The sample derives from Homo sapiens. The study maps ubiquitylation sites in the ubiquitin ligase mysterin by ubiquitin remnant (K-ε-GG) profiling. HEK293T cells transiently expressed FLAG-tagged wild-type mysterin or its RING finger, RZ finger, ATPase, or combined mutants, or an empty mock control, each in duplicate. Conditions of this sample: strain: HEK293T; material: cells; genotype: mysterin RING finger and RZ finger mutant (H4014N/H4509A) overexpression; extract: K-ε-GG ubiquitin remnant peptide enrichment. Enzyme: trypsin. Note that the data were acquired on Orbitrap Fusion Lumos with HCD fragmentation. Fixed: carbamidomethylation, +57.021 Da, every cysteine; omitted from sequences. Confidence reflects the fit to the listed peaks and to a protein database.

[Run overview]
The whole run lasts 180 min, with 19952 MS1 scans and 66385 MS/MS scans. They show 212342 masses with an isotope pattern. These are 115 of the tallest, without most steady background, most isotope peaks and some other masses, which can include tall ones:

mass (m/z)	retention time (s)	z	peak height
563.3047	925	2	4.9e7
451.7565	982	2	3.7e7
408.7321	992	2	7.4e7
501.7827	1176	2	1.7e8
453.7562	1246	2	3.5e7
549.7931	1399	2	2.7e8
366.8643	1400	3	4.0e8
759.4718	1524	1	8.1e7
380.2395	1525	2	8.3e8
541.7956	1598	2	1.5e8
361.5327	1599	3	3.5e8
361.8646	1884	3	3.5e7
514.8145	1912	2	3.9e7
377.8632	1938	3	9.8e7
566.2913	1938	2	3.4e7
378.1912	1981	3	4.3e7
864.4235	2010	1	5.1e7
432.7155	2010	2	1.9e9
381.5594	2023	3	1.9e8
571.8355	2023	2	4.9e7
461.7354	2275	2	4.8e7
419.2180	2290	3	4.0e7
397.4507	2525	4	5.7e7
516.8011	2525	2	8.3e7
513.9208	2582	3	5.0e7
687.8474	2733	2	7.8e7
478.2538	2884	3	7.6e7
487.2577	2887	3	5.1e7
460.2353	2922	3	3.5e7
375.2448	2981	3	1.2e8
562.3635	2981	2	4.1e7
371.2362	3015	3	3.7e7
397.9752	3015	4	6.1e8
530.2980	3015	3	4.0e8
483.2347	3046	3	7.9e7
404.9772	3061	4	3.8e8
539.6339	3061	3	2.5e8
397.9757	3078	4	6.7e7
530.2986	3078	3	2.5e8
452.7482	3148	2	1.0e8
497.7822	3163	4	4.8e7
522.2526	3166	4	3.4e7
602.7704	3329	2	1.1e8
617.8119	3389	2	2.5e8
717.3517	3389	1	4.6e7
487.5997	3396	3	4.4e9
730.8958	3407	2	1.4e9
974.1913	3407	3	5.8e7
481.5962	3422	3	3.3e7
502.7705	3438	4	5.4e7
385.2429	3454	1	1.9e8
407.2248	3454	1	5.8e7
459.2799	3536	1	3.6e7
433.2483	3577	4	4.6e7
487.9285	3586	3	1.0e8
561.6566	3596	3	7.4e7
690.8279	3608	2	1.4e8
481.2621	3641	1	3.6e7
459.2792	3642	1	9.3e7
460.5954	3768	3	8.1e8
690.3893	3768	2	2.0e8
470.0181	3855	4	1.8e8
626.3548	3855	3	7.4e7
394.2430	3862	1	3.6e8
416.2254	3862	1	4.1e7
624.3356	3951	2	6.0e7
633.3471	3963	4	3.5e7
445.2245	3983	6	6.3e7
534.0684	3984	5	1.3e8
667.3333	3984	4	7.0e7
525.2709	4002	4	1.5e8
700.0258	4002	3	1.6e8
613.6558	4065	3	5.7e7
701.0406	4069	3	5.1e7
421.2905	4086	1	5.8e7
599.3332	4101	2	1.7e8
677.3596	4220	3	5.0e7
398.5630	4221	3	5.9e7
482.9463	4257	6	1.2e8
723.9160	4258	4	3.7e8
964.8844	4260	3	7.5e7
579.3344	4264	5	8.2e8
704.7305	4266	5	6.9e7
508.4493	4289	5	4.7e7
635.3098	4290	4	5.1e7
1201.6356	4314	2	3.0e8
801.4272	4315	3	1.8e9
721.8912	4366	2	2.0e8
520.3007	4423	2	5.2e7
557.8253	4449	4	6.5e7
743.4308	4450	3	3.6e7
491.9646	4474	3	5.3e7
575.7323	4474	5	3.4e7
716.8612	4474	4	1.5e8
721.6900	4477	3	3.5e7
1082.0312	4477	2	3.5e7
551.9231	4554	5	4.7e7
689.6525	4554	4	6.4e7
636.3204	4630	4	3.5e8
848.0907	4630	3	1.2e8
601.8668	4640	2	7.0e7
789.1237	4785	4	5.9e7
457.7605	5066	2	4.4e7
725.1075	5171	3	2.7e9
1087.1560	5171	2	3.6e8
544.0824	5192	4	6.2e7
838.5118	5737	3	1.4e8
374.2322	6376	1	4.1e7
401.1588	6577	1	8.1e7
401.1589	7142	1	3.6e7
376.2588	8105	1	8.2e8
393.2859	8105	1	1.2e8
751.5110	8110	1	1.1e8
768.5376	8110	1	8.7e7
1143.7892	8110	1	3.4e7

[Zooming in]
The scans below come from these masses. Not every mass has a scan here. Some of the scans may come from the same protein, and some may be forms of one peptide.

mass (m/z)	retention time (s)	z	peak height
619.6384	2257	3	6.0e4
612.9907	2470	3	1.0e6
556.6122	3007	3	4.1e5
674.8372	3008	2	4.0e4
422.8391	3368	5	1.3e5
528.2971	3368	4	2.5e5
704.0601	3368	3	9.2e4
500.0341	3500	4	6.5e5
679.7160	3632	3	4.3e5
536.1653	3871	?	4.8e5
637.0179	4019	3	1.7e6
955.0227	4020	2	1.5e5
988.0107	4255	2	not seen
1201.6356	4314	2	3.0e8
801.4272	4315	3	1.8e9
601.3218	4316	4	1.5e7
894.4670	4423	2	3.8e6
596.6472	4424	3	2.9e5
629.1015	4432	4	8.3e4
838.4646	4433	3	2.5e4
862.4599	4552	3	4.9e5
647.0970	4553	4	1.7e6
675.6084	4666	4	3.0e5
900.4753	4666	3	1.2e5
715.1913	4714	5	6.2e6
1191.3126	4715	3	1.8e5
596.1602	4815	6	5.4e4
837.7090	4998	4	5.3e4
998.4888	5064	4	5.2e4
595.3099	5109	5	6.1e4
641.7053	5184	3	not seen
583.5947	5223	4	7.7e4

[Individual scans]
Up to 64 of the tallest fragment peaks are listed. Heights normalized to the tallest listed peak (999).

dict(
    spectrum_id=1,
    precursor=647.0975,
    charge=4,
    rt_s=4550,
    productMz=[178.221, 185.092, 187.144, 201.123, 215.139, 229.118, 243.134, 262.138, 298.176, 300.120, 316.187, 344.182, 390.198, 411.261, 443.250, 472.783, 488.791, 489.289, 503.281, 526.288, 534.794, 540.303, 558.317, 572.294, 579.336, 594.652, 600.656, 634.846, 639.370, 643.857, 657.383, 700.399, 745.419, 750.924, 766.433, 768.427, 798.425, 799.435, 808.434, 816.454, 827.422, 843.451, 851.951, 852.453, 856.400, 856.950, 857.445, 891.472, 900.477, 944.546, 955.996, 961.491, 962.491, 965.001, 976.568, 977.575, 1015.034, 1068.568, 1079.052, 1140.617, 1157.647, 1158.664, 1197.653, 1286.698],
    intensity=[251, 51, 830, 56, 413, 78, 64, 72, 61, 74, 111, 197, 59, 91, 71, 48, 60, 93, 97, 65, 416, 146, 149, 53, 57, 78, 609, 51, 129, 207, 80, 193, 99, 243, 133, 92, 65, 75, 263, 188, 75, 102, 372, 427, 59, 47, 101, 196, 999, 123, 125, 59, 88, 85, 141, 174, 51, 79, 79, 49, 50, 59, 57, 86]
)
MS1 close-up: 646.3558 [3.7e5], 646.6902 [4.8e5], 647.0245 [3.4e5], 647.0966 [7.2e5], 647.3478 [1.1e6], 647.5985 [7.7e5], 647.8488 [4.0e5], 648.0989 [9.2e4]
What it could be:
- TITLEVEPSDTIENVKAK[+114.0429]IQDK | 99%
Ions assigned:
185.092 → PS internal
187.144 → a_2
201.123 → EV-28 internal
215.139 → b_2
229.118 → EV internal
243.134 → LE internal
262.138 → y_2
298.176 → b_3-18
300.120 → PSD internal
316.187 → b_3
344.182 → TLE internal
390.198 → y_3
411.261 → b_4-18
443.250 → TLEV internal
472.783 → y_7^2
503.281 → y_4
540.303 → b_5-18
558.317 → b_5
579.336 → y_9^2
600.656 → y_15^3
634.846 → y_10-18^2
639.370 → b_6-18
643.857 → y_10^2
657.383 → b_6
700.399 → y_11^2
745.419 → y_5
750.924 → y_12^2
799.435 → y_6-17
808.434 → y_13^2
816.454 → y_6
851.951 → y_14^2
852.453 → y_14^2 iso1
891.472 → y_15-18^2
900.477 → y_15^2
944.546 → y_7
955.996 → y_16-18^2
965.001 → y_16^2
1079.052 → y_18^2
1157.647 → y_9
1286.698 → y_10
Probably co-isolated: KHSQFIGYPITLYLEK [z=3] - y_6 766.433, b_7 798.425, b_8 961.491, y_8 976.568

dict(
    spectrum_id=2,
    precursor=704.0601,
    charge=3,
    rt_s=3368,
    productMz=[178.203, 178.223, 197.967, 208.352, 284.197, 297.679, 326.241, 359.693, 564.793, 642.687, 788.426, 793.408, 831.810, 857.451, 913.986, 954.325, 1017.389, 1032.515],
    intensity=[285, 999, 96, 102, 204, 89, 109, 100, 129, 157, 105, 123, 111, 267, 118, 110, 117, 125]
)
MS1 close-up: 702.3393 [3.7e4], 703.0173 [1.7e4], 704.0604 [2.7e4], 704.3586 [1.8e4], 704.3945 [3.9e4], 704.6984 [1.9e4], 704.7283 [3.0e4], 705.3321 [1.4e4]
What it could be:
- LAVLKYYKVDENGK[+114.0429]ISR | 90%
Ions assigned:
284.197 → b_3
642.687 → y_15^3
788.426 → y_6
793.408 → y_12^2
857.451 → y_13^2
913.986 → y_14^2
1032.515 → y_8

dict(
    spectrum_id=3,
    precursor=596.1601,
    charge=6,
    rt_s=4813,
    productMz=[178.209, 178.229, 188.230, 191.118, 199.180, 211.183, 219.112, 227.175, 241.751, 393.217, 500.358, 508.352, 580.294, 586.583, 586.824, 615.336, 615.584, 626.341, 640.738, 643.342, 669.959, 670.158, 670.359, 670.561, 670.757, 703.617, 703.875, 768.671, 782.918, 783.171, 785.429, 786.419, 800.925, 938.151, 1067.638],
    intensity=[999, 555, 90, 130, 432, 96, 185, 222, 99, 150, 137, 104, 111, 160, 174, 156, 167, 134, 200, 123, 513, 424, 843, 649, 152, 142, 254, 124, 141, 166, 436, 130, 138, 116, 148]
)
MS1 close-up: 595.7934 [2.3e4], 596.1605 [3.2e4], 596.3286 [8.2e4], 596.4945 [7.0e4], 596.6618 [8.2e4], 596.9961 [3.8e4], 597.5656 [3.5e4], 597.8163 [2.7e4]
What it could be:
- LIFAGK[+114.0429]QLEDGRTLSDYNIQKESTLHLVLR | 55%
- LIFAGKQLEDGRTLSDYNIQK[+114.0429]ESTLHLVLR | 5%
- another sequence or form | 40%
Positional isomers that this scan does not fully resolve.
Ions assigned (best match):
199.180 → a_2
227.175 → b_2
500.358 → y_4
615.336 → b_10^2
1067.638 → y_9

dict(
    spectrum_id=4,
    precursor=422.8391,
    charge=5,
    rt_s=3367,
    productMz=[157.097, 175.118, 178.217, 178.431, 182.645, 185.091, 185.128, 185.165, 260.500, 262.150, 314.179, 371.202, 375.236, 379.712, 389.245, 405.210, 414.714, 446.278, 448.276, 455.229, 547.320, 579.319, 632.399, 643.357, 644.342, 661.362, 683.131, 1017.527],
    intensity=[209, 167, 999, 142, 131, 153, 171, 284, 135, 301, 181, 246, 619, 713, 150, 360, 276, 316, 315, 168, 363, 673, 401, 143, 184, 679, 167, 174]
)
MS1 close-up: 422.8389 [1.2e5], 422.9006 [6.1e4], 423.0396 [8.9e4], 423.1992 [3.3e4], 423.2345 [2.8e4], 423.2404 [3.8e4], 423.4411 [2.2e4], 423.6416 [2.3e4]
What it could be:
- LAVLKYYK[+114.0429]VDENGKISR | 45%
- LAVLK[+114.0429]YYKVDENGKISR | 35%
- LAVLKYYKVDENGK[+114.0429]ISR | 10%
Positional isomers that this scan does not fully resolve.
Ions assigned (best match):
175.118 → y_1
185.128 → b_2
262.150 → y_2
375.236 → y_3
455.229 → KYY internal
547.320 → b_8^2
579.319 → b_14^3
1017.527 → y_9

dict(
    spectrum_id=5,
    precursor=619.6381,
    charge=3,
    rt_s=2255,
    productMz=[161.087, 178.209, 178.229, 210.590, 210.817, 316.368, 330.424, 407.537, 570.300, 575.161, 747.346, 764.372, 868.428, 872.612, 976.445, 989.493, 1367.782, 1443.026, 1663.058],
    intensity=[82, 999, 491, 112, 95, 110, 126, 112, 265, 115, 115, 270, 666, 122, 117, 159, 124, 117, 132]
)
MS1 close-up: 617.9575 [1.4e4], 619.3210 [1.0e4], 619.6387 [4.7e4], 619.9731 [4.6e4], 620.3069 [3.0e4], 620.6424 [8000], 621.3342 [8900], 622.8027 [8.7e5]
What it could be:
- [+42.0106]-SHPSPQAK[+114.0429]PSNPSNPR | 60%
- another sequence or form | 40%
Ions assigned:
570.300 → y_5
747.346 → b_7
868.428 → y_8
989.493 → b_8

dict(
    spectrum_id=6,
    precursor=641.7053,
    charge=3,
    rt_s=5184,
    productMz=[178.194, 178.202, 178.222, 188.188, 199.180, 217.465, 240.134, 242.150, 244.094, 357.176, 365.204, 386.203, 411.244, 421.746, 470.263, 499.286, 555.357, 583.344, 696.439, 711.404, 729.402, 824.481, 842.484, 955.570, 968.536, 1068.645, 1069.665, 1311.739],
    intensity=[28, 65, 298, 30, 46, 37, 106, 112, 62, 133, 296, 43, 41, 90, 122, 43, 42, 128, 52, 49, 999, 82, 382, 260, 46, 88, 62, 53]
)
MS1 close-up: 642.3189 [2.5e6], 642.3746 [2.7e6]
What it could be:
- GSLQILDQLLLPK[+114.0429]QSR | 90%
Ions assigned:
240.134 → b_3-18
242.150 → LQ internal
244.094 → DQ internal
357.176 → LDQ internal
365.204 → y_5^2
386.203 → b_4
421.746 → y_6^2
470.263 → QILD internal
499.286 → b_5
729.402 → y_5
824.481 → y_6-18
842.484 → y_6
955.570 → y_7
968.536 → b_9
1068.645 → y_8
1311.739 → y_10

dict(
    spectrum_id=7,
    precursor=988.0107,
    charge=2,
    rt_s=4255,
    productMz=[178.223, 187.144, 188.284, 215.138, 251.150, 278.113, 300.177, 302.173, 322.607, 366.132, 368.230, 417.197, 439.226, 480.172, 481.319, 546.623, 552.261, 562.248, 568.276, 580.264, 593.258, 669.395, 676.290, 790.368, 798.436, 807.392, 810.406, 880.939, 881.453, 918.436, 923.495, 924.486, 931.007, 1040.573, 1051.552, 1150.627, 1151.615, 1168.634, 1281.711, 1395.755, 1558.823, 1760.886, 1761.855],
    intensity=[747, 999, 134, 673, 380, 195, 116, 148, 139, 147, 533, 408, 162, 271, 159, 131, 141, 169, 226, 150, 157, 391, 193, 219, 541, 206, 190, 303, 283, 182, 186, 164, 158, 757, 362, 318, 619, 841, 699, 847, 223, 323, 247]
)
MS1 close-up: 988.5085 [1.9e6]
What it could be:
- TLSDYNIQK[+114.0429]ESTLHLV | 99%
Ions assigned:
187.144 → a_2
215.138 → b_2
251.150 → LH internal
278.113 → YN internal
302.173 → b_3
366.132 → SDY internal
368.230 → y_3
417.197 → b_4
480.172 → SDYN internal
481.319 → y_4
562.248 → b_5-18
580.264 → b_5
669.395 → y_6
676.290 → b_6-18
790.368 → b_7-17
798.436 → y_7
807.392 → b_7
880.939 → y_14^2
918.436 → b_8-17
1040.573 → y_8
1150.627 → y_9-18
1151.615 → y_9-17
1168.634 → y_9
1281.711 → y_10
1395.755 → y_11
1558.823 → y_12
1760.886 → y_14

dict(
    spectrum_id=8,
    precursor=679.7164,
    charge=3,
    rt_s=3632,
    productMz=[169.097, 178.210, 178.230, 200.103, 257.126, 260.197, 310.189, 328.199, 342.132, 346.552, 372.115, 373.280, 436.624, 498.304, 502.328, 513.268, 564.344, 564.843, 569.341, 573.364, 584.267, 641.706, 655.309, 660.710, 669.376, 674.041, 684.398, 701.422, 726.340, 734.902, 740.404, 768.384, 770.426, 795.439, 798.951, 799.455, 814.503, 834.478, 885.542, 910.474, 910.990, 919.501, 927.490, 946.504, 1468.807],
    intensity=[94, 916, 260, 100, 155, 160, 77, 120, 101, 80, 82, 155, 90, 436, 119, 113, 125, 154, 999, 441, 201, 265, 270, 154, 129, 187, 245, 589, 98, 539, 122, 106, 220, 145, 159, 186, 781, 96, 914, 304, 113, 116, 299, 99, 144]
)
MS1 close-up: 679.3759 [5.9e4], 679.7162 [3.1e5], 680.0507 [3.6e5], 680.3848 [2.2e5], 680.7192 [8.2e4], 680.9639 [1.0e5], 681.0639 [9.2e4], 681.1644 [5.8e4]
What it could be:
- KAQGIAPEDK[+114.0429]AIQAELLK | 99%
Ions assigned:
169.097 → AP internal
200.103 → AQ internal
257.126 → AQG internal
260.197 → y_2
310.189 → b_3-18
328.199 → b_3
342.132 → PED internal
373.280 → y_3
498.304 → b_5
502.328 → y_4
564.344 → y_9^2
564.843 → y_9^2 iso1
569.341 → b_6
573.364 → y_5
584.267 → PEDK[+114.0429] internal
655.309 → PEDK[+114.0429]A internal
674.041 → prec-17^3
684.398 → y_6-17
701.422 → y_6
734.902 → y_12^2
770.426 → y_13^2
795.439 → b_8
814.503 → y_7
885.542 → y_8
910.474 → b_9
910.990 → y_16-17^2
919.501 → y_16^2
946.504 → y_17-17^2
1468.807 → y_12

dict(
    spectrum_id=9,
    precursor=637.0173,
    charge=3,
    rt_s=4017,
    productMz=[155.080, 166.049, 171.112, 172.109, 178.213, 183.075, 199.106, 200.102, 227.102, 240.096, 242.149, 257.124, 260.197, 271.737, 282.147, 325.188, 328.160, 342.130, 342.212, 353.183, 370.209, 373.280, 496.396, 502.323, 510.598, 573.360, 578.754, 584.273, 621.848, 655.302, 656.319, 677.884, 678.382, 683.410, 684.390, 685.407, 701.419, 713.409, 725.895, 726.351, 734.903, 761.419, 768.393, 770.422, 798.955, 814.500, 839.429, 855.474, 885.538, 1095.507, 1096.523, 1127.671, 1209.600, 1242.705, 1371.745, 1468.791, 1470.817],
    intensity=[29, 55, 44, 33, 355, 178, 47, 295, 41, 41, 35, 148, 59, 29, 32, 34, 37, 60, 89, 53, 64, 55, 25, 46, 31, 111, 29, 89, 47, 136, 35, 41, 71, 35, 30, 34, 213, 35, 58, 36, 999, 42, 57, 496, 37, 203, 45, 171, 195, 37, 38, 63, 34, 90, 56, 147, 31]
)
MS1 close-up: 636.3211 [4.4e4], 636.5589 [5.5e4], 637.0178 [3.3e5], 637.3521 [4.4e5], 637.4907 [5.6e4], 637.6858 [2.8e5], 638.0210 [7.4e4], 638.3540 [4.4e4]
Relative to scan 8, this peptide measures about 128.10 Da lighter. Shared peaks include that scan's y_4, y_5, y_6, y_7, y_8, y_12, y_12^2 and y_13^2. Moved by the same mass: scan 8's b_3 to 200.102 (b_2 here), b_5 to 370.209 (b_4 here).
What it could be:
- AQGIAPEDK[+114.0429]AIQAELLK | 99%
Ions assigned:
171.112 → GI internal
172.109 → a_2
183.075 → b_2-17
199.106 → PE-28 internal
200.102 → b_2
227.102 → PE internal
240.096 → b_3-17
242.149 → IQ internal
257.124 → b_3
260.197 → y_2
342.130 → PED internal
342.212 → y_6-18^2
353.183 → b_4-17
370.209 → b_4
373.280 → y_3
502.323 → y_4
573.360 → y_5
621.848 → y_10^2
655.302 → PEDK[+114.0429]A internal
683.410 → y_6-18
684.390 → y_6-17
701.419 → y_6
725.895 → y_12-18^2
734.903 → y_12^2
761.419 → y_13-18^2
768.393 → PEDK[+114.0429]AI internal
770.422 → y_13^2
814.500 → y_7
855.474 → y_15^2
885.538 → y_8
1127.671 → y_9
1242.705 → y_10
1371.745 → y_11
1468.791 → y_12

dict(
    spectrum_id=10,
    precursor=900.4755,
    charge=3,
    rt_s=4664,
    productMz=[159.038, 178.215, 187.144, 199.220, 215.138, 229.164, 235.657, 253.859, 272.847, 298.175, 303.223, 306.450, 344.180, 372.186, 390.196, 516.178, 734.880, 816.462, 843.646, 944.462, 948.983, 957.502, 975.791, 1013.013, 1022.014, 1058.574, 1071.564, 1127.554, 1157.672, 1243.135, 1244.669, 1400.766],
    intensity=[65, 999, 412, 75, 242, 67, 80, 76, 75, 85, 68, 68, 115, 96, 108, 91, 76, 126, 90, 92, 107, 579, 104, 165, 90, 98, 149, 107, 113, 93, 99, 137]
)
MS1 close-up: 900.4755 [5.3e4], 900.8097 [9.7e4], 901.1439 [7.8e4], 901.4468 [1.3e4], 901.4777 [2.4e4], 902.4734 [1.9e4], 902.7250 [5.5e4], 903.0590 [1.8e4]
What it could be: none found

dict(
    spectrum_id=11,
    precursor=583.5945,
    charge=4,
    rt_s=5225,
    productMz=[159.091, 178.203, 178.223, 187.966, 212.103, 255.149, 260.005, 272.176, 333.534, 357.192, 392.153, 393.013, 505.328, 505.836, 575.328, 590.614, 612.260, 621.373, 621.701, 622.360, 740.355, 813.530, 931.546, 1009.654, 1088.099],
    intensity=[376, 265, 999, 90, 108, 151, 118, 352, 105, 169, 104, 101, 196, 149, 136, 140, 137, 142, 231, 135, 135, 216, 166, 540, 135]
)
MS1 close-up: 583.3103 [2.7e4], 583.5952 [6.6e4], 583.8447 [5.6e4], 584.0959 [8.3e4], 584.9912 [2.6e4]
What it could be:
- GIWIPDGENVKIPVAIK[+114.0429]VLR | 60%
- another sequence or form | 40%
Ions assigned:
159.091 → immonium W
357.192 → b_3
505.328 → y_8^2
612.260 → PDGENV internal
813.530 → y_6
931.546 → y_16^2
1009.654 → y_8

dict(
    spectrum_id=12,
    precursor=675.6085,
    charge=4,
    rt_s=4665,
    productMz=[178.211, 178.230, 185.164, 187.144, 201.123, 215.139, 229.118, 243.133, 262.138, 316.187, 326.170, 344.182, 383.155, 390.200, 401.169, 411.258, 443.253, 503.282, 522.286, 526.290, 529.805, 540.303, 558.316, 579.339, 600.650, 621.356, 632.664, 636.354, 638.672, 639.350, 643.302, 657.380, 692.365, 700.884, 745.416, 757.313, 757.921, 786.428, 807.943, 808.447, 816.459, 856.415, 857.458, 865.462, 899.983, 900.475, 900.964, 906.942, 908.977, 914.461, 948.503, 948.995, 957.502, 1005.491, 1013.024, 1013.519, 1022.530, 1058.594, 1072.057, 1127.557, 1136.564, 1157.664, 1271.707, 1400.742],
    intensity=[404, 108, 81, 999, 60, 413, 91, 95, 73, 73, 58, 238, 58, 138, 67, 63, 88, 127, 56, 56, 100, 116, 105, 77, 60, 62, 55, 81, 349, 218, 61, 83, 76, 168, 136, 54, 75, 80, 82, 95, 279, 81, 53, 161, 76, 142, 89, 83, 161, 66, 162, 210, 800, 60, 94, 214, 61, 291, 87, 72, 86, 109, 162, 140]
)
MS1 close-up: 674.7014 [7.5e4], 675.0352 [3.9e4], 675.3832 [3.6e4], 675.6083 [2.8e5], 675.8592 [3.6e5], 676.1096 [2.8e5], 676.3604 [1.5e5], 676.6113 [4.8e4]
Compared with scan 1, this peptide measures about 114.04 Da heavier. Recurring here: scan 1's b_3, b_5, b_6, y_2, y_3, y_4, y_5 and y_6. Shifted by that mass, divided by the ion's charge: scan 1's y_7 to 1058.594, y_7^2 to 529.805, y_9 to 1271.707, y_9^2 to 636.354, y_10 to 1400.742.
What it could be:
- TITLEVEPSDTIENVK[+114.0429]AK[+114.0429]IQDK | 60%
- another sequence or form | 40%
Ions assigned:
187.144 → a_2
201.123 → EV-28 internal
215.139 → b_2
229.118 → EV internal
243.133 → LE internal
262.138 → y_2
316.187 → b_3
326.170 → VEP internal
344.182 → TLE internal
390.200 → y_3
401.169 → PSDT internal
411.258 → b_4-18
443.253 → TLEV internal
503.282 → y_4
529.805 → y_7^2
540.303 → b_5-18
558.316 → b_5
579.339 → y_8^2
636.354 → y_9^2
638.672 → y_15^3
657.380 → b_6
692.365 → y_10-17^2
700.884 → y_10^2
745.416 → y_5
786.428 → b_7
807.943 → y_12^2
808.447 → y_12^2 iso1
816.459 → y_6
865.462 → y_13^2
899.983 → y_14-18^2
900.475 → y_14-17^2
908.977 → y_14^2
948.503 → y_15-18^2
948.995 → y_15-17^2
957.502 → y_15^2
1013.024 → y_16-18^2
1013.519 → y_16-17^2
1058.594 → y_7
1127.557 → y_18-17^2
1157.664 → y_8
1271.707 → y_9
1400.742 → y_10

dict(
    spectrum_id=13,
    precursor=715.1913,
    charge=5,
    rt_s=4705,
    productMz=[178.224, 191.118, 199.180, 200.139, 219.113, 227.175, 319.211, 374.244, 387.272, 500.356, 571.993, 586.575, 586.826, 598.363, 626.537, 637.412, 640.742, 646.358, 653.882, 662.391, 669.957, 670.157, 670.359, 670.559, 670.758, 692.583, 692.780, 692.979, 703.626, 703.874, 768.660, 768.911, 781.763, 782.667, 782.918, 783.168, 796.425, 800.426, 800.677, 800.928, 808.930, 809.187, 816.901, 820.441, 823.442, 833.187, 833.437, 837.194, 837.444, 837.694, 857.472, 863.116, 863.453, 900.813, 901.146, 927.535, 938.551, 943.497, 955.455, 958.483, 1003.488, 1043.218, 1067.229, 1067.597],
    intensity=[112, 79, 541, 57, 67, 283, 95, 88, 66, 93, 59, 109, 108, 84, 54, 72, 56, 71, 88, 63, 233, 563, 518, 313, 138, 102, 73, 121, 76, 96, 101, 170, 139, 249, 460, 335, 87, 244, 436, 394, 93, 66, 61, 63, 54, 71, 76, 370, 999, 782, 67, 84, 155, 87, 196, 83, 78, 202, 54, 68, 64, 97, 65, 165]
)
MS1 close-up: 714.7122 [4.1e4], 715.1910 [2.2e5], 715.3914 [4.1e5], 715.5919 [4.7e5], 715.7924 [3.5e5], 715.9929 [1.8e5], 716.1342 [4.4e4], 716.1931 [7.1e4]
What it could be:
- LIFAGK[+114.0429]QLEDGRTLSDYNIQKESTLHLVLR | 90%
Ions assigned:
199.180 → a_2
227.175 → b_2
319.211 → y_5^2
374.244 → b_3
387.272 → y_3
500.356 → y_4
571.993 → y_14^3
598.363 → y_10^2
637.412 → y_5
653.882 → y_11-17^2
662.391 → y_11^2
669.957 → y_28^5
670.157 → y_28^5 iso1
670.359 → y_28^5 iso2
670.559 → y_28^5 iso3
781.763 → y_20^3
820.441 → b_14-17^2
863.116 → y_22^3
863.453 → y_22^3 iso1
900.813 → y_23^3
901.146 → y_23^3 iso1
943.497 → y_24^3
1043.218 → y_26^3

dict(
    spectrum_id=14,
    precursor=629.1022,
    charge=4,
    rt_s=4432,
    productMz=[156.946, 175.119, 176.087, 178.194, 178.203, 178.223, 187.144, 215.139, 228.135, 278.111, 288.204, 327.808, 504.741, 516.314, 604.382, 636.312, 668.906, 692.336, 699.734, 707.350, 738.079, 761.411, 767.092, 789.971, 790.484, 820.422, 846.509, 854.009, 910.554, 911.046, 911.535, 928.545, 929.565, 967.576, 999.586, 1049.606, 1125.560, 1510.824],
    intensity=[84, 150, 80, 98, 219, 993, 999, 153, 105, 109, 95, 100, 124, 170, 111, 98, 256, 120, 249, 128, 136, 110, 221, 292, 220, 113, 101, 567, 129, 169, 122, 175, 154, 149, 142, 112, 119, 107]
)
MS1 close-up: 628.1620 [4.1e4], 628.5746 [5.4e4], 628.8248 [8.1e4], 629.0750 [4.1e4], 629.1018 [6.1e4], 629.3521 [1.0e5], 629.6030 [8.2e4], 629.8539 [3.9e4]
What it could be:
- TLSDYNIQK[+114.0429]ESTLHLVLRLR | 99%
Ions assigned:
175.119 → y_1
187.144 → a_2
215.139 → b_2
228.135 → NI internal
288.204 → y_2
604.382 → y_10^2
668.906 → y_11^2
699.734 → y_16^3
738.079 → y_17^3
767.092 → y_18^3
789.971 → y_12^2
854.009 → y_13^2
910.554 → y_14^2
967.576 → y_15^2

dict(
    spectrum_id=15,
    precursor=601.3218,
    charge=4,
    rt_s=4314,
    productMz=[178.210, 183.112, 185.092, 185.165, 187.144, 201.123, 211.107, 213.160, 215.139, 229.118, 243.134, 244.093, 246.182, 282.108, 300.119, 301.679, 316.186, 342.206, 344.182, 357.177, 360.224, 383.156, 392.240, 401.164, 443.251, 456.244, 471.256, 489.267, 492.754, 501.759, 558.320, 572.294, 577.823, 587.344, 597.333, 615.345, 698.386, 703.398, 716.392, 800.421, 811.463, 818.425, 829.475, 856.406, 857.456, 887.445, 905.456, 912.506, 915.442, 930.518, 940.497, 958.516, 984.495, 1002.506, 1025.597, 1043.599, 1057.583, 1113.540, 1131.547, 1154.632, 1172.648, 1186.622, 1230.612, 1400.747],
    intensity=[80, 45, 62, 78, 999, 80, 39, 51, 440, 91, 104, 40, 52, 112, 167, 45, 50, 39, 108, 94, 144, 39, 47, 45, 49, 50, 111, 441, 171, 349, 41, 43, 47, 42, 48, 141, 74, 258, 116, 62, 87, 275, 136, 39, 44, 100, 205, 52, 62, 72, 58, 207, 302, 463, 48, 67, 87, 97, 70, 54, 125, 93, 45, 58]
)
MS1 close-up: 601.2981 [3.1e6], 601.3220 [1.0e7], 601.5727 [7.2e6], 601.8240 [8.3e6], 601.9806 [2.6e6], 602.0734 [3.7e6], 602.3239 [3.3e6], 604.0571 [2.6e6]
What it could be:
- TLTGK[+114.0429]TITLEVEPSDTIENVK | 99%
Ions assigned:
185.092 → PS internal
187.144 → a_2
201.123 → EV-28 internal
211.107 → EV-18 internal
215.139 → b_2
229.118 → EV internal
243.134 → LE internal
244.093 → EN internal
246.182 → y_2
282.108 → PSD-18 internal
300.119 → PSD internal
301.679 → y_5^2
316.186 → b_3
344.182 → TLE internal
357.177 → IEN internal
360.224 → y_3
401.164 → PSDT internal
443.251 → TLEV internal
456.244 → IENV internal
471.256 → y_4-18
489.267 → y_4
492.754 → y_9-18^2
501.759 → y_9^2
558.320 → K[+114.0429]TIT internal
577.823 → b_10-18^2
597.333 → b_5-18
615.345 → b_5
698.386 → b_6-18
703.398 → y_6
716.392 → b_6
800.421 → y_7-18
811.463 → b_7-18
818.425 → y_7
829.475 → b_7
887.445 → y_8-18
905.456 → y_8
912.506 → b_8-18
930.518 → b_8
984.495 → y_9-18
1002.506 → y_9
1025.597 → b_9-18
1043.599 → b_9
1113.540 → y_10-18
1131.547 → y_10
1154.632 → b_10-18
1172.648 → b_10
1230.612 → y_11
1400.747 → b_12

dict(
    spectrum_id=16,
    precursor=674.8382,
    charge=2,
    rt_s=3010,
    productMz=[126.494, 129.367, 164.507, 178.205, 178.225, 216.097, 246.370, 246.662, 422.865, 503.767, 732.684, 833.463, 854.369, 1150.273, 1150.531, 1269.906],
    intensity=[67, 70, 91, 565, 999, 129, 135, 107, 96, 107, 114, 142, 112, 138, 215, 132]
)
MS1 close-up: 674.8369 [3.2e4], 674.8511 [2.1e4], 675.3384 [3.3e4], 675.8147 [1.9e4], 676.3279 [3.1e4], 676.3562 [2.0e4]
What it could be:
- SQNWEMAIK[+114.0429]K | 55%
- another sequence or form | 45%
Ions assigned:
216.097 → b_2
833.463 → y_6

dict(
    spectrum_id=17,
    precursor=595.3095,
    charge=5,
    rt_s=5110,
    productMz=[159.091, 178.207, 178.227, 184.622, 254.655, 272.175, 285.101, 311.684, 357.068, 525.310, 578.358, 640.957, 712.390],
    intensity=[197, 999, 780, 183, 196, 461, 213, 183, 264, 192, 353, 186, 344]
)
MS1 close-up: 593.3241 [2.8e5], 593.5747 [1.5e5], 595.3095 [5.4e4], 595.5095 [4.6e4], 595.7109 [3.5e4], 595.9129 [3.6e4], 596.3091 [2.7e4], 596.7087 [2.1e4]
What it could be:
- IWPEIK[+114.0429]VPRPDALDNESWGFVHPR | 60%
- another sequence or form | 40%
Ions assigned:
159.091 → immonium W
254.655 → y_4^2
272.175 → y_2
712.390 → y_6

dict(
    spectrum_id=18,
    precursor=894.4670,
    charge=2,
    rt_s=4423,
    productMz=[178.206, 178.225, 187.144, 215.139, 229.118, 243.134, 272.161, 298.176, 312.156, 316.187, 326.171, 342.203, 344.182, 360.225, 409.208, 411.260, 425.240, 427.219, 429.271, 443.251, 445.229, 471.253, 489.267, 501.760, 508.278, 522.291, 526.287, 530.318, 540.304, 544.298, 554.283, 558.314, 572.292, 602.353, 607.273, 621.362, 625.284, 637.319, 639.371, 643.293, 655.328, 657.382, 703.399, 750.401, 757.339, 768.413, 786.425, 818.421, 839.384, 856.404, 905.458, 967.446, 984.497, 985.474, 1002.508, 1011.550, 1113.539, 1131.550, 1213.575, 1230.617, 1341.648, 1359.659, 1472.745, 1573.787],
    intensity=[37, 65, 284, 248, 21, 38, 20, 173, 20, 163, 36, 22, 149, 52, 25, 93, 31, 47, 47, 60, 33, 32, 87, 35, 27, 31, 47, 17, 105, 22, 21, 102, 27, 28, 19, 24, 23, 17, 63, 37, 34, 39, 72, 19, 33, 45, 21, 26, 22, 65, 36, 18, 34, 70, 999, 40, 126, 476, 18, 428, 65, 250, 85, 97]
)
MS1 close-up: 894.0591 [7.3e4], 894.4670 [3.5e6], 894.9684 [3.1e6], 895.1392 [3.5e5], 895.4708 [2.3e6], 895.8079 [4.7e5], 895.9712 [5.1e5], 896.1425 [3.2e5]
Relative to scan 15, the neutral mass is about 614.34 Da lighter. The peaks in common include scan 15's y_4, y_6, y_7, y_8, y_9, y_9^2, y_10 and y_11. Shifted by that mass: that scan's b_9 to 429.271 (b_4 here), b_10 to 558.314 (b_5 here), b_12 to 786.425 (b_7 here).
What it could be:
- TITLEVEPSDTIENVK | 99%
Ions assigned:
187.144 → a_2
215.139 → b_2
229.118 → EV internal
243.134 → LE internal
298.176 → b_3-18
316.187 → b_3
326.171 → VEP internal
342.203 → LEV internal
344.182 → TLE internal
360.225 → y_3
411.260 → b_4-18
429.271 → b_4
443.251 → TLEV internal
471.253 → y_4-18
489.267 → y_4
501.760 → y_9^2
530.318 → a_5
540.304 → b_5-18
558.314 → b_5
602.353 → y_5
639.371 → b_6-18
643.293 → PSDTIE internal
657.382 → b_6
703.399 → y_6
768.413 → b_7-18
786.425 → b_7
818.421 → y_7
905.458 → y_8
984.497 → y_9-18
1002.508 → y_9
1113.539 → y_10-18
1131.550 → y_10
1230.617 → y_11
1341.648 → y_12-18
1359.659 → y_12
1472.745 → y_13
1573.787 → y_14

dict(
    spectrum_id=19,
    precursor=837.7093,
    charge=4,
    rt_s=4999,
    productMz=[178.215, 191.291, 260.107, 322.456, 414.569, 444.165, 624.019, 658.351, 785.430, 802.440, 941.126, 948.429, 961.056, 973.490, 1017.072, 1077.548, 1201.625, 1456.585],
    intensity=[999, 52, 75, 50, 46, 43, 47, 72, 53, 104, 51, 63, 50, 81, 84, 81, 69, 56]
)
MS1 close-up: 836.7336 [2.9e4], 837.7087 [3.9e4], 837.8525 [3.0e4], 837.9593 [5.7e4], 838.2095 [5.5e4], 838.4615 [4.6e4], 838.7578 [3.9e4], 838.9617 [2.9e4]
What it could be:
- MQIFVKTLTGKTITLEVEPSDTIENVK[+114.0429]AK | 50%
- another sequence or form | 50%
Ions assigned:
260.107 → b_2
658.351 → y_11^2
785.430 → y_6-17
802.440 → y_6
1017.072 → b_18^2
1201.625 → y_10-17

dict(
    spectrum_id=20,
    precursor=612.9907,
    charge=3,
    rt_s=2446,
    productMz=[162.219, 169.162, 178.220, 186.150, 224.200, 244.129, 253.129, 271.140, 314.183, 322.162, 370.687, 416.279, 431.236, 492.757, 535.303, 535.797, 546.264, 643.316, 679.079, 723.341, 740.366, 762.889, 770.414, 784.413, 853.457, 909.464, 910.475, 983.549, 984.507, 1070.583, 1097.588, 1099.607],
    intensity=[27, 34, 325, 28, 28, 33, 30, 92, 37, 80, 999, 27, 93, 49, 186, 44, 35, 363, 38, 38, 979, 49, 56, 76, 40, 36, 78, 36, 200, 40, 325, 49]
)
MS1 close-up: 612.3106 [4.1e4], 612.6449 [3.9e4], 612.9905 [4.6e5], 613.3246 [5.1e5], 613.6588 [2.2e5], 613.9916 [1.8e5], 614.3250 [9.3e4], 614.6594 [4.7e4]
What it could be:
- AK[+114.0429]IQDKEGIPPDQQR | 85%
- AKIQDK[+114.0429]EGIPPDQQR | 10%
Positional isomers that this scan does not fully resolve.
Ions assigned (best match):
244.129 → DK internal
314.183 → b_2
322.162 → y_5^2
370.687 → y_6^2
431.236 → y_3
492.757 → b_8^2
546.264 → y_4
643.316 → y_5
723.341 → y_6-17
740.366 → y_6
853.457 → y_7
909.464 → b_7-18
910.475 → y_8
984.507 → b_8
1097.588 → b_9

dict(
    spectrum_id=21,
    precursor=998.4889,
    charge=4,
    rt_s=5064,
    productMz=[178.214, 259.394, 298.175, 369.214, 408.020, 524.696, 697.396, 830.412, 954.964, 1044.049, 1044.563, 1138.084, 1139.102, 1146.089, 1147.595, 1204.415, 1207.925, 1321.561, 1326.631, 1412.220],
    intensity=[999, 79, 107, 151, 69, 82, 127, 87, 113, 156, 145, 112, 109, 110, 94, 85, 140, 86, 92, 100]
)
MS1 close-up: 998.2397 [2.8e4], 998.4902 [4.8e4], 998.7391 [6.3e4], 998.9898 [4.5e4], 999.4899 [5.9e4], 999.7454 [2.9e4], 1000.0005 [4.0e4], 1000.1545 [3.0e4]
What it could be:
- SPLAPSEGAGSDVFDGDLGMGAAK[+114.0429]GLQSLPTHDPSPLQR isolated at M+1 | 60%
- another sequence or form | 40%
Ions assigned:
298.175 → b_3
369.214 → b_4
697.396 → y_6
1044.049 → y_19^2
1138.084 → y_21^2
1147.595 → y_10
1207.925 → y_35^3

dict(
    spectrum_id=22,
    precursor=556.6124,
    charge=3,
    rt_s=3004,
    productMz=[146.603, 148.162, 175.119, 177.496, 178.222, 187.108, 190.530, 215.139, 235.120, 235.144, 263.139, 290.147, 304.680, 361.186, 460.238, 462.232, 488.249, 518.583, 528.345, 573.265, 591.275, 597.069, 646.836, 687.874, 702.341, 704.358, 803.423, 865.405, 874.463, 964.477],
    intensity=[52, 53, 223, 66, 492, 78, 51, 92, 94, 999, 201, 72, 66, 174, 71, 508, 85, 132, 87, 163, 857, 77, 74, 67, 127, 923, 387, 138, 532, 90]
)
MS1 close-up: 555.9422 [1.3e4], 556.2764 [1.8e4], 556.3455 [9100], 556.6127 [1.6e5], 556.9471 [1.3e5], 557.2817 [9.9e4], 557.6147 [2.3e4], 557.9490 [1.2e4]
What it could be:
- YVDSSK[+114.0429]AVIETADR | 99%
Ions assigned:
175.119 → y_1
235.144 → a_2
263.139 → b_2
290.147 → y_2
361.186 → y_3
462.232 → y_4
488.249 → SSK[+114.0429]A internal
573.265 → y_5-18
591.275 → y_5
704.358 → y_6
803.423 → y_7
865.405 → b_7
874.463 → y_8
964.477 → b_8

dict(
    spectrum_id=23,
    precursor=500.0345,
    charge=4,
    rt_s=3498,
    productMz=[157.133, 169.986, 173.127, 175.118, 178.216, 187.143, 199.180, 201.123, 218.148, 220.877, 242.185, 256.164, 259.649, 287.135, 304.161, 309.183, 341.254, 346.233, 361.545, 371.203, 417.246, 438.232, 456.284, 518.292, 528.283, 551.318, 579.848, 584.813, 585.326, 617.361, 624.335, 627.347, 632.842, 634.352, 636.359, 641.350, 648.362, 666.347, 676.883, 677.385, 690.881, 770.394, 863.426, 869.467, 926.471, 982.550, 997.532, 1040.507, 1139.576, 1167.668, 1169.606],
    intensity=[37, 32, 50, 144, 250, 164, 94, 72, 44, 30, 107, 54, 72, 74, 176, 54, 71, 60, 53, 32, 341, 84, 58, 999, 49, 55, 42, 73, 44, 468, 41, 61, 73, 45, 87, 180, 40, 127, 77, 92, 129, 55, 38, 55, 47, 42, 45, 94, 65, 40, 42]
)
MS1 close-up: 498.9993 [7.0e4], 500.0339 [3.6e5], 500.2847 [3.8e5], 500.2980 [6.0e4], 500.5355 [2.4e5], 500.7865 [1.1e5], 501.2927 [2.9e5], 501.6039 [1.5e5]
What it could be:
- IKVN[+0.9840]GK[+114.0429]AGNLGGGVVTIER | 80%
- IKVNGK[+114.0429]AGN[+0.9840]LGGGVVTIER | 10%
Ions assigned (best match):
173.127 → VT-28 internal
175.118 → y_1
201.123 → VT internal
242.185 → b_2
256.164 → GVV internal
259.649 → y_4^2
287.135 → y_2-17
304.161 → y_2
309.183 → y_5^2
341.254 → b_3
371.203 → GK[+114.0429]A internal
417.246 → y_3
456.284 → b_4
518.292 → y_4
617.361 → y_5
632.842 → b_13-17^2
641.350 → b_13^2
690.881 → b_14^2
982.550 → y_10-18
997.532 → b_9

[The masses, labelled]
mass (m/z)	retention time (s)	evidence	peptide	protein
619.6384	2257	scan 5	[+42.0106]-SHPSPQAK[+114.0429]PSNPSNPR (uncertain)	PPID, if the peptide is right
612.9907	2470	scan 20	AK[+114.0429]IQDKEGIPPDQQR (site uncertain)	RPS27A (or a close relative)
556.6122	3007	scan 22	YVDSSK[+114.0429]AVIETADR	PPID
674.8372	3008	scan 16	SQNWEMAIK[+114.0429]K (uncertain)	PPID, if the peptide is right
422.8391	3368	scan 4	LAVLKYYK[+114.0429]VDENGKISR (site uncertain)	RPS27A
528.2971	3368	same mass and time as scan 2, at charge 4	LAVLKYYKVDENGK[+114.0429]ISR	RPS27A
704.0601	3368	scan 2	LAVLKYYKVDENGK[+114.0429]ISR	RPS27A
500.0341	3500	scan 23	IKVN[+0.9840]GK[+114.0429]AGNLGGGVVTIER (uncertain)	RPL22
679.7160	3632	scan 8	KAQGIAPEDK[+114.0429]AIQAELLK	PPID
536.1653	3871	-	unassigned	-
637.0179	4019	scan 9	AQGIAPEDK[+114.0429]AIQAELLK	PPID
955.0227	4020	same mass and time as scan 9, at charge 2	AQGIAPEDK[+114.0429]AIQAELLK	PPID
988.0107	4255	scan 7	TLSDYNIQK[+114.0429]ESTLHLV	RPS27A (or a close relative)
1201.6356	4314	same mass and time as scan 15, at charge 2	TLTGK[+114.0429]TITLEVEPSDTIENVK	RPS27A (or a close relative)
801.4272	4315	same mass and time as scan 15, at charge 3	TLTGK[+114.0429]TITLEVEPSDTIENVK	RPS27A (or a close relative)
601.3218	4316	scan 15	TLTGK[+114.0429]TITLEVEPSDTIENVK	RPS27A (or a close relative)
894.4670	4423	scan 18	TITLEVEPSDTIENVK	RPS27A (or a close relative)
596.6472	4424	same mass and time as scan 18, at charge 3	TITLEVEPSDTIENVK	RPS27A (or a close relative)
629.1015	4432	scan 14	TLSDYNIQK[+114.0429]ESTLHLVLRLR	RPS27A (or a close relative)
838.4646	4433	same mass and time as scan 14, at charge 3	TLSDYNIQK[+114.0429]ESTLHLVLRLR	RPS27A (or a close relative)
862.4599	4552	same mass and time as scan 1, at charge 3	TITLEVEPSDTIENVKAK[+114.0429]IQDK	RPS27A (or a close relative)
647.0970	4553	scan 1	TITLEVEPSDTIENVKAK[+114.0429]IQDK	RPS27A (or a close relative)
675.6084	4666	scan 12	TITLEVEPSDTIENVK[+114.0429]AK[+114.0429]IQDK (uncertain)	RPS27A (or a close relative), if the peptide is right
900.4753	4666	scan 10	unassigned	-
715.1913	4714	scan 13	LIFAGK[+114.0429]QLEDGRTLSDYNIQKESTLHLVLR	RPS27A (or a close relative)
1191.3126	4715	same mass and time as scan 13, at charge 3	LIFAGK[+114.0429]QLEDGRTLSDYNIQKESTLHLVLR	RPS27A (or a close relative)
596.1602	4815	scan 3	LIFAGK[+114.0429]QLEDGRTLSDYNIQKESTLHLVLR (uncertain)	RPS27A (or a close relative), if the peptide is right
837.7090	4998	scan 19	MQIFVKTLTGKTITLEVEPSDTIENVK[+114.0429]AK (uncertain)	RPS27A (or a close relative), if the peptide is right
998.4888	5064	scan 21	SPLAPSEGAGSDVFDGDLGMGAAK[+114.0429]GLQSLPTHDPSPLQR isolated at M+1 (uncertain)	ERBB2, if the peptide is right
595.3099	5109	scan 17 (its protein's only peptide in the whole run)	IWPEIK[+114.0429]VPRPDALDNESWGFVHPR (uncertain)	RETREG3, if the peptide is right (rests on one peptide)
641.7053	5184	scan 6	GSLQILDQLLLPK[+114.0429]QSR	MRI1
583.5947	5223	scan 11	GIWIPDGENVKIPVAIK[+114.0429]VLR (uncertain)	ERBB2, if the peptide is right

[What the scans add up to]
- Scans 1, 2, 4, 7, 13, 14, 15, 18 and 20: 8 peptides of Ubiquitin-ribosomal protein eS31 fusion protein (RPS27A, P62979). These scans cover residues 7-74 and 100-116 of its 156 residues. 7 of the peptides could also come from a close relative. Scans 3, 12 and 19 may belong here too.
- Scans 8, 9 and 22: 3 peptides of Peptidyl-prolyl cis-trans isomerase D (PPID, Q08752). These scans cover residues 252-265 and 332-349 of its 370 residues. Scans 5 and 16 may belong here too.